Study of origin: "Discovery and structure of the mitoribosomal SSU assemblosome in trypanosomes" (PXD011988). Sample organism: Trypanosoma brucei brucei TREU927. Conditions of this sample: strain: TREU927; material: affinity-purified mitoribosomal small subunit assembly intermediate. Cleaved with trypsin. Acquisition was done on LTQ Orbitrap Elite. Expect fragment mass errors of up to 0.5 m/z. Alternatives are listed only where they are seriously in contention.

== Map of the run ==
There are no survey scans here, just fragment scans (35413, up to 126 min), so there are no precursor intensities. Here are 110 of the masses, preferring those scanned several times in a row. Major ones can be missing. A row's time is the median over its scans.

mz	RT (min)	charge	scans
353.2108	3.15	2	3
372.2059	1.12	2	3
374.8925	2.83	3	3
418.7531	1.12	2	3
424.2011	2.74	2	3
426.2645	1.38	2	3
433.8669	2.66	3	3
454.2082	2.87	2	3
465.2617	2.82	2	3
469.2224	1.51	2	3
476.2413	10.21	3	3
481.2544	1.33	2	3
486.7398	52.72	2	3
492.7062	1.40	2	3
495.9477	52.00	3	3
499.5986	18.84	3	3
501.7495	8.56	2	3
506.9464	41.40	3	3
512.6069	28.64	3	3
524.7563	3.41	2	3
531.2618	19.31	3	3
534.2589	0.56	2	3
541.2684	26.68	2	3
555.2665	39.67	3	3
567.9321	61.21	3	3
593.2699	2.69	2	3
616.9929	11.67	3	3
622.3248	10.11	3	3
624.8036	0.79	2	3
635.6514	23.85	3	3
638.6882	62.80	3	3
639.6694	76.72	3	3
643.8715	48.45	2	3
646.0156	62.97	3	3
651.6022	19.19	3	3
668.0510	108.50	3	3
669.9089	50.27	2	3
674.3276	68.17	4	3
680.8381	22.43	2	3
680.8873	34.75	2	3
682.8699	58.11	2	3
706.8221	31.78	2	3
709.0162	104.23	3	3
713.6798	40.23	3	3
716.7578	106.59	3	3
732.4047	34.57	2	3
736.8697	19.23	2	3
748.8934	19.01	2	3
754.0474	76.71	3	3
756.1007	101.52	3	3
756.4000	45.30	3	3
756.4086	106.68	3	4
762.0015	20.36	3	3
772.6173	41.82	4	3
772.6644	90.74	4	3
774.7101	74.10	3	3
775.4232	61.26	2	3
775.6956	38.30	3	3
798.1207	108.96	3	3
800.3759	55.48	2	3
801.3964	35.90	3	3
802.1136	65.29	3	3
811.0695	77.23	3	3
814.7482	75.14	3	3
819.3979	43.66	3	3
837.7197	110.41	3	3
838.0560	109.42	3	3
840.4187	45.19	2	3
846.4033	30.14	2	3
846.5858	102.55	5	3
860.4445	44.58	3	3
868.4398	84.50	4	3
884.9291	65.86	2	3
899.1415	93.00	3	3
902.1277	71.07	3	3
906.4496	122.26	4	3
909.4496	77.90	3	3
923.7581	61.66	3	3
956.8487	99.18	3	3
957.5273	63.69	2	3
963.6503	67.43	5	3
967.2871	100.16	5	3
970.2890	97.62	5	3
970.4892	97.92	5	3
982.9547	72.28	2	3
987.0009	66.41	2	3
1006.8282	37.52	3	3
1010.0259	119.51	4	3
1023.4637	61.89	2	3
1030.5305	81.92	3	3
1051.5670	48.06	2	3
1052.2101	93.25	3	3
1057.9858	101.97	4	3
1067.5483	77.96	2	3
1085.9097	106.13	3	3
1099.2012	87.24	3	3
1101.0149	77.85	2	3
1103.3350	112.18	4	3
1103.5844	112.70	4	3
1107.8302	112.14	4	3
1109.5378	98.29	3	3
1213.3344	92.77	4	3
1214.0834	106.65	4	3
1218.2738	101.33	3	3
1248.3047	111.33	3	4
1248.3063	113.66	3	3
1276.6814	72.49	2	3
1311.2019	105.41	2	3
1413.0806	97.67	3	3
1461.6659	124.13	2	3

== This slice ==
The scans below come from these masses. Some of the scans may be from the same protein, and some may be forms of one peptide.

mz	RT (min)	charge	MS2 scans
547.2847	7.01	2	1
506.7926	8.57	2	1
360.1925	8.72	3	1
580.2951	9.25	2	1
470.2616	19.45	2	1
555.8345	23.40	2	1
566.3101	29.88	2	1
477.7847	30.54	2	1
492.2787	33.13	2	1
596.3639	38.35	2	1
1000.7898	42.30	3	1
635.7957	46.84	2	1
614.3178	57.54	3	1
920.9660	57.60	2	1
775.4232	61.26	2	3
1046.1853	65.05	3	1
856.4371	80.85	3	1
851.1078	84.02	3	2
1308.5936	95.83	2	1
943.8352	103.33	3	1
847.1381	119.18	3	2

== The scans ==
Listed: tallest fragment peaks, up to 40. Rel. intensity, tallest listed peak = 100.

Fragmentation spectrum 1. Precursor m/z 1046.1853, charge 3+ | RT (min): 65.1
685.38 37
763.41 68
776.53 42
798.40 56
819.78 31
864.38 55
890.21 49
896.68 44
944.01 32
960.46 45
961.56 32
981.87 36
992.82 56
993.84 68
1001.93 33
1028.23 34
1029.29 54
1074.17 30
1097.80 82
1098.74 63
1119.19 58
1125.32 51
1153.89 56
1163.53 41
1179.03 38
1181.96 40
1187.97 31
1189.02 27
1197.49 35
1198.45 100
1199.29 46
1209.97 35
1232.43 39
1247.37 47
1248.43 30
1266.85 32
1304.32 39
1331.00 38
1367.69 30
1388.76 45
Peak assignments: y(6)+ at 763.41; y(7)+ +T at 864.38; y(15)++ at 896.68; b(19)++ at 993.84; b(22)++ +TWT at 1187.97; y(19)++ or b(11)+ at 1097.80
Potential peptides:
#1 VILGTSMLKPGTFPGLVC(cam)NTWTPSDC(cam)ER: 30%
From: Dihydrolipoamide dehydrogenase, point mutation (Tb08.10K10.200, Q57YU0), if the peptide is right

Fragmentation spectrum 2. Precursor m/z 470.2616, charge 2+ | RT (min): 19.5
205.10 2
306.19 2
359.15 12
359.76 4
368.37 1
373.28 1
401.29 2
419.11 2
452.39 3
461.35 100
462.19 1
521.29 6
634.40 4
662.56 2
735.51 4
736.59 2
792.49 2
Peak assignments: y(5)+ at 521.29; y(6)+ +I at 634.40; y(7)+ +T at 735.51; b(2)+ +FG at 205.10; b(3)+ +T at 306.19; b(4)+ +I at 419.11; y(7)-H2O++ at 359.15; b(4)-H2O+ at 401.29; precursor-H2O++ at 461.35; y(7)+ M+1 at 736.59
Potential peptides:
#1 FGTISSLSK: 99%
From: Uncharacterized protein (Tb04.2H8.1250, Q583V6)

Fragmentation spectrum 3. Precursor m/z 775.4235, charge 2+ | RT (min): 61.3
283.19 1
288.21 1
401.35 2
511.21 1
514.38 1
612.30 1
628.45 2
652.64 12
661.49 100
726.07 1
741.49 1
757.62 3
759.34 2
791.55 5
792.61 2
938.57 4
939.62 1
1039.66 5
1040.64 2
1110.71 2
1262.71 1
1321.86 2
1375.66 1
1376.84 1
Peak assignments: y(2)+ +IR at 288.21; y(3)+ +L at 401.35; y(4)+ +L at 514.38; y(5)+ +N at 628.45; y(6)+ +Y at 791.55; y(7)+ +F at 938.57; y(8)+ +T at 1039.66; y(11)+ +PNA at 1321.86; y(11)++ at 661.49; b(6)+ at 612.30; b(11)+ at 1262.71; y(11)-H2O++ at 652.64; y(6)+ M+1 at 792.61; y(7)+ M+1 at 939.62; y(8)+ M+1 at 1040.64
Potential peptides:
#1 VEPNATFYNLLIR: 99%
From: Uncharacterized protein (Tb04.2H8.1250, Q583V6)

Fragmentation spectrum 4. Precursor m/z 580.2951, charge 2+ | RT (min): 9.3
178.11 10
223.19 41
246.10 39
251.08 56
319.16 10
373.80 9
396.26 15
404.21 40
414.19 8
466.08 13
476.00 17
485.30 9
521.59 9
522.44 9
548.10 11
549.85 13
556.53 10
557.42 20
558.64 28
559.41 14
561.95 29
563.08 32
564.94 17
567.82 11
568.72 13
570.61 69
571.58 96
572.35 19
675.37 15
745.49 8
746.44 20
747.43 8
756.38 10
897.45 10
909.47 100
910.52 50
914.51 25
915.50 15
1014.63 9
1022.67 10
Peak assignments: y(4)+ at 404.21; y(7)+ +VGD at 675.37; y(8)+ +A at 746.44; y(8)++ at 373.80; y(9)+ +Y at 909.47; y(10)+ +I at 1022.67; b(2)+ +HI at 251.08; b(3)+ +Y at 414.19; b(4)+ +A at 485.30; b(7)+ +VGD at 756.38; b(3)-H2O+ at 396.26; a(2)+ at 223.19; precursor-H2O++ at 571.58; y(8)+ M+1 at 747.43; y(9)+ M+1 at 910.52
Potential peptides:
#1 HIYAVGDATGR: 99%
From: Dihydrolipoamide dehydrogenase, point mutation (Tb08.10K10.200, Q57YU0)

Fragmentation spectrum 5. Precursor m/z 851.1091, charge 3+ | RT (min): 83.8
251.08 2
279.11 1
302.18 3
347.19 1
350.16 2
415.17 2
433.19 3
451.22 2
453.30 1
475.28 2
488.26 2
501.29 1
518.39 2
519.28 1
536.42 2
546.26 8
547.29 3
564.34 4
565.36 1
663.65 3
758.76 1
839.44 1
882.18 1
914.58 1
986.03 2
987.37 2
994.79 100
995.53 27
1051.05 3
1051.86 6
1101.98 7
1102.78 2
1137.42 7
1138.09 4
Peak assignments: y(18)++ at 994.79; y(18)+++ at 663.65; y(19)++ +L at 1051.05; y(20)++ +T at 1101.98; y(21)++ +A at 1137.42; b(5)+ at 564.34; b(4)-H2O+ at 433.19; b(5)-H2O+ at 546.26; b(5)-H2O+ M+1 at 547.29; b(5)+ M+1 at 565.36
Potential peptides:
#1 MFATLPQGDFASATSLFIEHVIR: 60%
From: Uncharacterized protein (Tb04.2H8.1250, Q583V6), if the peptide is right

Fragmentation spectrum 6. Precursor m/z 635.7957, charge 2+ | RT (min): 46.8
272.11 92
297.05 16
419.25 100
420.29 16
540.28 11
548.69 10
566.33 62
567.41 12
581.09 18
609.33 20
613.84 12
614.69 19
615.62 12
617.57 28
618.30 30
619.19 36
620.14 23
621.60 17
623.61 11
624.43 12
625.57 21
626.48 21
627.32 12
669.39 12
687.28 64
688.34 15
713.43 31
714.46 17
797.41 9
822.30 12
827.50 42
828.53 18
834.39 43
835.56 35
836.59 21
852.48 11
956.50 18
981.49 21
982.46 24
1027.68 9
Peak assignments: y(2)+ +PR at 272.11; y(3)+ +F at 419.25; y(4)+ +F at 566.33; y(5)+ +F at 713.43; y(6)+ +N at 827.50; y(7)+ +E at 956.50; b(7)+ at 852.48; b(3)-H2O+ at 297.05; b(5)-H2O+ at 540.28; b(6)-H2O+ at 687.28; b(7)-H2O+ at 834.39; b(8)-H2O+ at 981.49; b(8)-NH3+ at 982.46; y(3)+ M+1 at 420.29; y(4)+ M+1 at 567.41; b(6)-H2O+ M+1 at 688.34; y(5)+ M+1 at 714.46; y(6)+ M+1 at 828.53
Potential peptides:
#1 ENAENFFFPR: 99%
From: CSD domain-containing protein (Tb07.6C8.200, Q57UC8)

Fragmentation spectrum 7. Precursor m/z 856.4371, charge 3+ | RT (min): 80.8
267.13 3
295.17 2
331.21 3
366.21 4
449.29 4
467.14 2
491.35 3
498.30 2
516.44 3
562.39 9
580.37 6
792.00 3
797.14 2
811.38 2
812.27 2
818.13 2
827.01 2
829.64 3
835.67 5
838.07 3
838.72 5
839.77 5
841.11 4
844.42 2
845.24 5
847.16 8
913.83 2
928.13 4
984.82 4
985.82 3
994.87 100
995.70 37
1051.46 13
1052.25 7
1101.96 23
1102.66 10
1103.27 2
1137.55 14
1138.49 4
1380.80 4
Peak assignments: y(18)++ at 994.87; y(19)++ +L at 1051.46; y(20)++ +T at 1101.96; y(21)++ +A at 1137.55; b(2)+ +M(ox)F at 295.17; b(3)+ +A at 366.21; b(4)+ +T at 467.14; b(5)+ +L at 580.37; b(4)-H2O+ at 449.29; b(5)-H2O+ at 562.39; a(2)+ at 267.13
Potential peptides:
#1 M(ox)FATLPQGDFASATSLFIEHVIR: 60%
From: Uncharacterized protein (Tb04.2H8.1250, Q583V6), if the peptide is right

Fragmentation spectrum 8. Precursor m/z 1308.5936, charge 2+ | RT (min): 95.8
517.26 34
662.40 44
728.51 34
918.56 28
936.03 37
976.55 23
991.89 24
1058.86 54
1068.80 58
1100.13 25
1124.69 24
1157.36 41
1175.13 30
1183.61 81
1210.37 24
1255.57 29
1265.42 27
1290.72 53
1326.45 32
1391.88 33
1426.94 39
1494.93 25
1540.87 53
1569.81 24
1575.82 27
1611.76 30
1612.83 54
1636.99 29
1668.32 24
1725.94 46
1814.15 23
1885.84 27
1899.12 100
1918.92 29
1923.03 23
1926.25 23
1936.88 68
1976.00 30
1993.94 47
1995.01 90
Peak assignments: no assignments
Potential peptides: not identified

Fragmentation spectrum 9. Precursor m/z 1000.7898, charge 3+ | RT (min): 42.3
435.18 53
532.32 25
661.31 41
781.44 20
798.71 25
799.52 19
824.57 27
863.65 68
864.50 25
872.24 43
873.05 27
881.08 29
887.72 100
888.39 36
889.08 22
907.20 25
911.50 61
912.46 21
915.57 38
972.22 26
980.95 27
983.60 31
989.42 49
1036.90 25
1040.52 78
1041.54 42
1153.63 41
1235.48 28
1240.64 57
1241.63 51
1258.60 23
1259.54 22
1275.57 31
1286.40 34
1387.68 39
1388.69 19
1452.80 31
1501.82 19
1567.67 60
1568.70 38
Peak assignments: y(4)+ at 532.32; y(5)+ +E at 661.31; y(6)+ +Y at 824.57; y(7)+ +S at 911.50; y(8)+ +E at 1040.52; y(9)+ +I at 1153.63; y(10)+ +S at 1240.64; y(11)+ +F at 1387.68; y(14)++ +PQL at 863.65; y(15)++ +S at 907.20; b(12)+ at 1275.57; b(16)++ at 881.08; b(18)++ +SI at 980.95; b(22)++ at 1235.48; b(12)-NH3+ at 1258.60; b(17)-H2O++ at 915.57; b(18)-H2O++ at 972.22; b(15)-H2O++ or b(15)-NH3++ at 798.71; b(19)-H2O++ or b(19)-NH3++ at 1036.90; y(7)+ M+1 at 912.46; y(8)+ M+1 at 1041.54; y(10)+ M+1 at 1241.63; b(12)-NH3+ M+1 at 1259.54; y(11)+ M+1 at 1388.69
Potential peptides:
#1 QANDERDGTNSSPQLFSIESYETQQR: 90%
From: Uncharacterized protein (Tb10.389.0290, Q388T0)

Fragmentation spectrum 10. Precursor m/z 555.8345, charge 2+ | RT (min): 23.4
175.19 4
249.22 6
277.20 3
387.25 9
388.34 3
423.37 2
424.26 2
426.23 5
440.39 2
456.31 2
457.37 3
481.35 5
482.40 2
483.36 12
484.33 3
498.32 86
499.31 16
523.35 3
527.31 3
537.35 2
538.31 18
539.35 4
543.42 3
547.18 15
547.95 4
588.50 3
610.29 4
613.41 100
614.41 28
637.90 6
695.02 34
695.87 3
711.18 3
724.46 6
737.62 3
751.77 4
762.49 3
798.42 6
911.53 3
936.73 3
Peak assignments: y(1)+ +R at 175.19; y(3)+ +VL at 387.25; y(5)+ +PE at 613.41; b(4)+ at 498.32; b(6)+ +PE at 724.46; b(4)-NH3+ at 481.35; precursor-H2O++ at 547.18; y(3)+ M+1 at 388.34; b(4)-NH3+ M+1 at 482.40; y(5)+ M+1 at 614.41
Potential peptides:
#1 RLIDPEVLR: 90%
From: Uncharacterized protein (Tb04.2H8.1250, Q583V6)

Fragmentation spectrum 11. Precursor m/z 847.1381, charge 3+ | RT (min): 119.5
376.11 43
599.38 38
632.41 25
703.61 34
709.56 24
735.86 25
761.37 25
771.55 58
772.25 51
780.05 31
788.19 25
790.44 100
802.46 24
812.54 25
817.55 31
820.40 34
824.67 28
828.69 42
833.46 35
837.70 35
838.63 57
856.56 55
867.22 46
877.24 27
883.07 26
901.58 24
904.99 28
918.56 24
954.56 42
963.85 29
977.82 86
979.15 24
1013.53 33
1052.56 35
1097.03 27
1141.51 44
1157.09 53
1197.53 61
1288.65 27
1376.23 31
Peak assignments: y(5)+ at 632.41; y(6)+ +A at 703.61; y(7)+ +S at 790.44; y(8)+ +Q at 918.56; y(12)+ at 1288.65; b(7)+ at 709.56; b(19)++ at 954.56; b(23)++ at 1197.53; y(8)-NH3+ at 901.58; y(18)-H2O++ at 963.85; b(16)-H2O++ at 802.46
Potential peptides:
#1 AAPWGIINDLLSGLSLQSAMQLLK: 90%
From: Uncharacterized protein (Tb04.2H8.1250, Q583V6)

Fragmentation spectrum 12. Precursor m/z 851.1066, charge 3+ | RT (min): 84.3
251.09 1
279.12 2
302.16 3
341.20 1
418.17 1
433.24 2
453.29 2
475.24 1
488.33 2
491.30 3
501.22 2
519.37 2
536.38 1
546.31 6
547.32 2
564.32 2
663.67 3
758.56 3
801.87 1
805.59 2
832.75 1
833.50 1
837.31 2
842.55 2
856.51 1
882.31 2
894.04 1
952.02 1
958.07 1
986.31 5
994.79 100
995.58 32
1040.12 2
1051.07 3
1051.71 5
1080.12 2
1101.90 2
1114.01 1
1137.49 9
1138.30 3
Peak assignments: y(16)++ at 882.31; y(18)++ +PQ at 994.79; y(18)+++ at 663.67; y(19)++ +L at 1051.07; y(20)++ +T at 1101.90; y(21)++ +A at 1137.49; y(21)+++ at 758.56; b(4)-H2O+ at 433.24; b(5)-H2O+ at 546.31; b(5)-H2O+ M+1 at 547.32
Potential peptides:
#1 MFATLPQGDFASATSLFIEHVIR: 90%
From: Uncharacterized protein (Tb04.2H8.1250, Q583V6)

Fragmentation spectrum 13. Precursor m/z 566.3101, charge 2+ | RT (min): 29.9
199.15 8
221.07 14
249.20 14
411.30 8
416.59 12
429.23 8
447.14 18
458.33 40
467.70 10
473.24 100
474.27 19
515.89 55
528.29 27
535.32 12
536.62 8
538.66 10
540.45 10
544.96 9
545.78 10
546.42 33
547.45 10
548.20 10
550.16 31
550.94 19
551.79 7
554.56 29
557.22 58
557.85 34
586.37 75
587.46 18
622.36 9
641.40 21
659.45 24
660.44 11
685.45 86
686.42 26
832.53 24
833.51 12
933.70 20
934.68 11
Peak assignments: y(4)+ at 473.24; y(5)+ +L at 586.37; y(6)+ +V at 685.45; y(7)+ +F at 832.53; y(8)+ +T at 933.70; y(9)++ +P at 515.89; b(2)+ +TP at 199.15; b(4)+ +TF at 447.14; b(5)+ +V at 546.42; b(6)+ +L at 659.45; b(4)-H2O+ at 429.23; b(5)-H2O+ at 528.29; b(6)-H2O+ at 641.40; precursor-H2O++ at 557.22; y(4)+ M+1 at 474.27; b(5)+ M+1 at 547.45; y(5)+ M+1 at 587.46; b(6)+ M+1 at 660.44; y(6)+ M+1 at 686.42; y(7)+ M+1 at 833.51; y(8)+ M+1 at 934.68
Potential peptides:
#1 TPTFVLPNSR: 99%
From: Uncharacterized protein (Tb10.389.0290, Q388T0)

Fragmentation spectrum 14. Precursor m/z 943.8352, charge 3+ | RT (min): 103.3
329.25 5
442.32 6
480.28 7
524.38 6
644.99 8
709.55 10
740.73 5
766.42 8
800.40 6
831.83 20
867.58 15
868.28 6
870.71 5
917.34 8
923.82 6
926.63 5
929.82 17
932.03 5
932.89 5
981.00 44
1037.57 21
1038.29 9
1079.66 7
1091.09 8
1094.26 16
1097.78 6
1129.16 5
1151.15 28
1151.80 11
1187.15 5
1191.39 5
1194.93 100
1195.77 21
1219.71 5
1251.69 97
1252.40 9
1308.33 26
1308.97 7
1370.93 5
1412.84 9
Peak assignments: y(10)++ at 644.99; y(11)++ +E at 709.55; y(13)++ +MI at 831.83; y(15)++ +LA at 923.82; y(16)++ +N at 981.00; y(19)++ +DLL at 1151.15; y(20)++ +S at 1194.93; b(3)+ +TNI at 329.25; b(4)+ +I at 442.32; b(8)+ at 870.71; b(10)+ +NL at 1097.78; b(13)+ +AMI at 1412.84; b(10)-H2O+ at 1079.66
Potential peptides:
#1 TNIISDLLNLAMIEPFERPLEC(cam)LK: 90%
From: Tubulin-tyrosine ligase-like protein, conserved (Tb06.2N9.120, Q584Z7)

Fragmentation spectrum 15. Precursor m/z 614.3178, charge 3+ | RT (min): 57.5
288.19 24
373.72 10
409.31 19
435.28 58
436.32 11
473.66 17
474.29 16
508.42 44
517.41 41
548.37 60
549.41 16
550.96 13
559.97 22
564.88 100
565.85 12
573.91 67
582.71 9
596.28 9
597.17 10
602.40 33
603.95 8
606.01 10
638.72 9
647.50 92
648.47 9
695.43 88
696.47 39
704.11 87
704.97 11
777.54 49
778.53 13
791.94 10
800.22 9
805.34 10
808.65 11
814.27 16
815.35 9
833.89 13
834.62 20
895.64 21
Peak assignments: y(2)+ +IR at 288.19; y(3)+ +F at 435.28; y(4)+ +L at 548.37; y(5)+ +F at 695.43; y(6)+ +L at 808.65; y(7)+ +S at 895.64; b(6)++ at 373.72; b(7)++ +A at 409.31; b(8)++ +E at 473.66; b(9)++ +S at 517.41; b(10)++ +L at 573.91; b(11)++ +F at 647.50; b(12)++ +L at 704.11; b(13)++ +F at 777.54; b(14)++ +I at 833.89; b(9)-H2O++ at 508.42; b(10)-H2O++ at 564.88; y(3)+ M+1 at 436.32; y(4)+ M+1 at 549.41; y(5)+ M+1 at 696.47
Potential peptides:
#1 DHHIDQAESLFLFIR: 99%
From: Uncharacterized protein (Tb04.2H8.1250, Q583V6)

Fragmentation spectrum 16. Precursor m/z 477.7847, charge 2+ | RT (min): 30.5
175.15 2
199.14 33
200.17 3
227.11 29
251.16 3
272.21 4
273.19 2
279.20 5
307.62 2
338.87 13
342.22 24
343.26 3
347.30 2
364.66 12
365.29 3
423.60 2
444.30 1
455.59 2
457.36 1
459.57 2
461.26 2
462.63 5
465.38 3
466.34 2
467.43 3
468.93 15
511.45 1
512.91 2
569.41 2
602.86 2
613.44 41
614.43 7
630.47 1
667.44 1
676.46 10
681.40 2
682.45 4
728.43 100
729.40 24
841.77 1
Compared with scan 10, the neutral mass is about 156.10 Da lighter. Shared peaks include scan 10's y(1)+ and y(5)+. Moved by the same mass: scan 10's b(4)+ to 342.22 (b(3)+ here).
Peak assignments: y(1)+ +R at 175.15; y(5)+ at 613.44; y(6)+ +D at 728.43; y(6)++ at 364.66; b(2)+ +LI at 227.11; b(3)+ +D at 342.22; a(2)+ at 199.14; precursor-H2O++ at 468.93; y(5)+ M+1 at 614.43; y(6)+ M+1 at 729.40
Potential peptides:
#1 LIDPEVLR: 98%
From: Uncharacterized protein (Tb04.2H8.1250, Q583V6)

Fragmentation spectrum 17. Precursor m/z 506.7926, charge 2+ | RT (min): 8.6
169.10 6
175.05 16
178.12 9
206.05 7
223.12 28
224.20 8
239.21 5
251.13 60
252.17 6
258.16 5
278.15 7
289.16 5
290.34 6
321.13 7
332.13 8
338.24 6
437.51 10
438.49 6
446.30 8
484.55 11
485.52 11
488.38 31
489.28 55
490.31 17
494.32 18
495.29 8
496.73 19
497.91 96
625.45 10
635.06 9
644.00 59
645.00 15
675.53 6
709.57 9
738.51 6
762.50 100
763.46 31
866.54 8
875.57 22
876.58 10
Peak assignments: y(6)+ at 675.53; y(7)+ +S at 762.50; y(8)+ +L at 875.57; b(2)+ +HL at 251.13; b(3)+ +S at 338.24; b(6)+ +SSL at 625.45; b(7)+ +L at 738.51; b(8)+ +Q at 866.54; y(2)-NH3+ at 258.16; b(5)-H2O+ at 494.32; a(2)+ at 223.12; precursor-H2O++ at 497.91; y(7)+ M+1 at 763.46; y(8)+ M+1 at 876.58
Potential peptides:
#1 HLSSSLLQK: 95%
From: Uncharacterized protein (Tb10.389.0290, Q388T0)

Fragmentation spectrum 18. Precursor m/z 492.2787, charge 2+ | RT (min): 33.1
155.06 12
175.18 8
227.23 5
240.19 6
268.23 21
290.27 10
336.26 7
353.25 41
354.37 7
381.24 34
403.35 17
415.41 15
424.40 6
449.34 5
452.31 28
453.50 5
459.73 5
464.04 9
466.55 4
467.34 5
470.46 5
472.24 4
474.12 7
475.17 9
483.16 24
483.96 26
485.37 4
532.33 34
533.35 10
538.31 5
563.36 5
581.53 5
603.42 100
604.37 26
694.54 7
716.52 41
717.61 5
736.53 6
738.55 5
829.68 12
Peak assignments: y(1)+ +R at 175.18; y(2)+ +D at 290.27; y(3)+ +L at 403.35; y(4)+ +E at 532.33; y(5)+ +A at 603.42; y(6)+ +L at 716.52; y(7)+ +L at 829.68; y(7)++ at 415.41; y(8)++ +P at 464.04; b(2)+ +GP at 155.06; b(3)+ +L at 268.23; b(4)+ +L at 381.24; b(5)+ +A at 452.31; b(6)+ +E at 581.53; b(7)+ +L at 694.54; b(6)-H2O+ at 563.36; a(3)+ at 240.19; a(5)+ at 424.40; precursor-H2O++ at 483.16; b(5)+ M+1 at 453.50; y(4)+ M+1 at 533.35; y(5)+ M+1 at 604.37; y(6)+ M+1 at 717.61
Potential peptides:
#1 GPLLAELDR: 99%
From: Uncharacterized protein (Tb10.389.0290, Q388T0)

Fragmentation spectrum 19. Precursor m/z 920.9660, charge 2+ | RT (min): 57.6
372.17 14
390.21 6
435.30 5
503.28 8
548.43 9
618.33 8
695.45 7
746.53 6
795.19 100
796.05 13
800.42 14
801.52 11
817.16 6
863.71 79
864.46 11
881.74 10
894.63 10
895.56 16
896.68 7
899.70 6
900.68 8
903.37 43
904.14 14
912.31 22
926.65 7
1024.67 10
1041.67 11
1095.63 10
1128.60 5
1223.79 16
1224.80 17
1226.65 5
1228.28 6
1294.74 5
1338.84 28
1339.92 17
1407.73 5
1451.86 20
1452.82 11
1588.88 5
The same neutral mass as scan 15, in a different charge state and at about the same time. The peaks in common include that scan's y(3)+, y(4)+, y(5)+ and y(7)+.
Peak assignments: y(3)+ +FIR at 435.30; y(4)+ +L at 548.43; y(5)+ +F at 695.45; y(7)+ +SL at 895.56; y(8)+ +E at 1024.67; y(9)+ +A at 1095.63; y(10)+ +Q at 1223.79; y(11)+ +D at 1338.84; y(12)+ +I at 1451.86; y(13)+ +H at 1588.88; y(13)++ at 795.19; y(14)++ +H at 863.71; b(3)+ +DHH at 390.21; b(4)+ +I at 503.28; b(5)+ +D at 618.33; b(6)+ +Q at 746.53; b(3)-H2O+ at 372.17; b(7)-NH3+ at 800.42; b(10)-H2O+ at 1128.60; precursor-H2O++ at 912.31; y(7)+ M+1 at 896.68; y(11)+ M+1 at 1339.92; y(12)+ M+1 at 1452.82
Potential peptides:
#1 DHHIDQAESLFLFIR: 99%
From: Uncharacterized protein (Tb04.2H8.1250, Q583V6)

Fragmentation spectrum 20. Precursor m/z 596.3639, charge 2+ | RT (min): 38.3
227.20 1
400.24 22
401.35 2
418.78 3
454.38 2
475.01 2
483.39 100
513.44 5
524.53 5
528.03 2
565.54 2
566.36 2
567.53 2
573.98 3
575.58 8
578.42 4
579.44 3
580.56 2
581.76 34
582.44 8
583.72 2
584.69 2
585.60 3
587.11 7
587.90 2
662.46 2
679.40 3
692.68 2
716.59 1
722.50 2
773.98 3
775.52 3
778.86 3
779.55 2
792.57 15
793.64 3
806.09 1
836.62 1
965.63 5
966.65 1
Peak assignments: y(3)+ +PQR at 400.24; y(4)+ +I at 513.44; y(8)+ at 965.63; y(8)++ at 483.39; b(5)+ at 566.36; b(6)+ +L at 679.40; b(7)+ +I at 792.57; y(6)-H2O+ at 722.50; b(7)-NH3+ at 775.52; y(3)+ M+1 at 401.35; b(7)+ M+1 at 793.64; y(8)+ M+1 at 966.65
Potential peptides:
#1 LLPQNLIPQR: 85%
From: Uncharacterized protein (Tb10.389.0290, Q388T0)

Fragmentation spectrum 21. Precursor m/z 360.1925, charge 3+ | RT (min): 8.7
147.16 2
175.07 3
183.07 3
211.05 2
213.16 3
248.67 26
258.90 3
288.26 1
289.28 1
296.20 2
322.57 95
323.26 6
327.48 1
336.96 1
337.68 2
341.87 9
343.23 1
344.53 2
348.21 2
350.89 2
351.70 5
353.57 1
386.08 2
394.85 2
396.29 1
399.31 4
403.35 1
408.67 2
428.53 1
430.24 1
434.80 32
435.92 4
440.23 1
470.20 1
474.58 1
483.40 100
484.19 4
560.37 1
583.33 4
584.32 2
Peak assignments: y(1)+ +R at 175.07; y(3)++ +HL at 213.16; y(4)++ +A at 248.67; y(6)++ +AD at 341.87; y(7)++ +D at 399.31; y(8)++ +A at 434.80; y(9)++ +P at 483.40; y(9)+++ at 322.57; b(2)+ +IP at 211.05; b(6)+ at 583.33; a(2)+ at 183.07
Potential peptides:
#1 IPADADAHLR: 99%
From: Uncharacterized protein (Tb04.2H8.1250, Q583V6)

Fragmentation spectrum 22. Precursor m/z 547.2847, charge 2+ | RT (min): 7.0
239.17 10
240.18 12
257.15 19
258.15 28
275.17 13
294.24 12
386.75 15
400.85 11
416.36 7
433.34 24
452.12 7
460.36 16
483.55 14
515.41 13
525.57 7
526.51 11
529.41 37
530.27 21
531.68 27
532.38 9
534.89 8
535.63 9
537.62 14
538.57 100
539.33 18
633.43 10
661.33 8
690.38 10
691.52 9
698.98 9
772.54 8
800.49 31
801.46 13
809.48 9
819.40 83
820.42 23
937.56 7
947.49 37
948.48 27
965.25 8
Peak assignments: y(2)+ +QK at 275.17; y(6)+ at 661.33; y(8)+ +FE at 937.56; b(3)+ +RFE at 433.34; b(5)+ +LS at 633.43; b(6)+ +G at 690.38; b(7)+ +E at 819.40; b(8)+ +Q at 947.49; y(2)-H2O+ at 257.15; y(2)-NH3+ at 258.15; b(3)-NH3+ at 416.36; precursor-H2O++ at 538.57; b(7)+ M+1 at 820.42; b(8)+ M+1 at 948.48
Potential peptides:
#1 RFELSGEQK: 95%
From: Uncharacterized protein (Tb04.2H8.1250, Q583V6)

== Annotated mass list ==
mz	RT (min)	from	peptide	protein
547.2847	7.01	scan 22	RFELSGEQK	Uncharacterized protein (Q583V6)
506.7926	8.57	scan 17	HLSSSLLQK	Uncharacterized protein (Q388T0)
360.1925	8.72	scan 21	IPADADAHLR	Uncharacterized protein (Q583V6)
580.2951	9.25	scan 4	HIYAVGDATGR	Tb08.10K10.200
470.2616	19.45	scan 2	FGTISSLSK	Uncharacterized protein (Q583V6)
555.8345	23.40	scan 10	RLIDPEVLR	Uncharacterized protein (Q583V6)
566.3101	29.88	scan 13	TPTFVLPNSR	Uncharacterized protein (Q388T0)
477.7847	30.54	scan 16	LIDPEVLR	Uncharacterized protein (Q583V6)
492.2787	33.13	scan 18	GPLLAELDR	Uncharacterized protein (Q388T0)
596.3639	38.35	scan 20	LLPQNLIPQR	Uncharacterized protein (Q388T0)
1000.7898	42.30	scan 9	QANDERDGTNSSPQLFSIESYETQQR	Uncharacterized protein (Q388T0)
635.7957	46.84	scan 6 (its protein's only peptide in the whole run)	ENAENFFFPR	Tb07.6C8.200 (rests on one peptide)
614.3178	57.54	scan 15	DHHIDQAESLFLFIR	Uncharacterized protein (Q583V6)
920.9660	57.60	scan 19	DHHIDQAESLFLFIR	Uncharacterized protein (Q583V6)
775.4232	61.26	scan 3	VEPNATFYNLLIR	Uncharacterized protein (Q583V6)
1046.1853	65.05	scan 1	VILGTSMLKPGTFPGLVC(cam)NTWTPSDC(cam)ER (only a guess)	Tb08.10K10.200, if the peptide is right
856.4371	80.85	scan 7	M(ox)FATLPQGDFASATSLFIEHVIR (uncertain)	Uncharacterized protein (Q583V6), if the peptide is right
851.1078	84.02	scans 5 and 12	MFATLPQGDFASATSLFIEHVIR	Uncharacterized protein (Q583V6)
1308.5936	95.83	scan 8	no label	-
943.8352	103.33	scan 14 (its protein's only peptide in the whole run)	TNIISDLLNLAMIEPFERPLEC(cam)LK	Tb06.2N9.120 (rests on one peptide)
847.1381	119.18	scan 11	AAPWGIINDLLSGLSLQSAMQLLK	Uncharacterized protein (Q583V6)

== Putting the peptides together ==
- Scans 2, 3, 10, 11, 12, 15, 16, 19, 21 and 22: 9 peptides of Uncharacterized protein (Tb04.2H8.1250, Q583V6). These scans cover residues 343-375, 403-417, 419-427, 437-459, 467-479, 515-523 and 540-549 of its 569 residues. Scans 5 and 7 may belong here too.
- Scans 9, 13, 17, 18 and 20: 5 peptides of Uncharacterized protein (Tb10.389.0290, Q388T0). These scans cover residues 4-12, 21-30, 41-49, 112-121 and 132-157 of its 343 residues.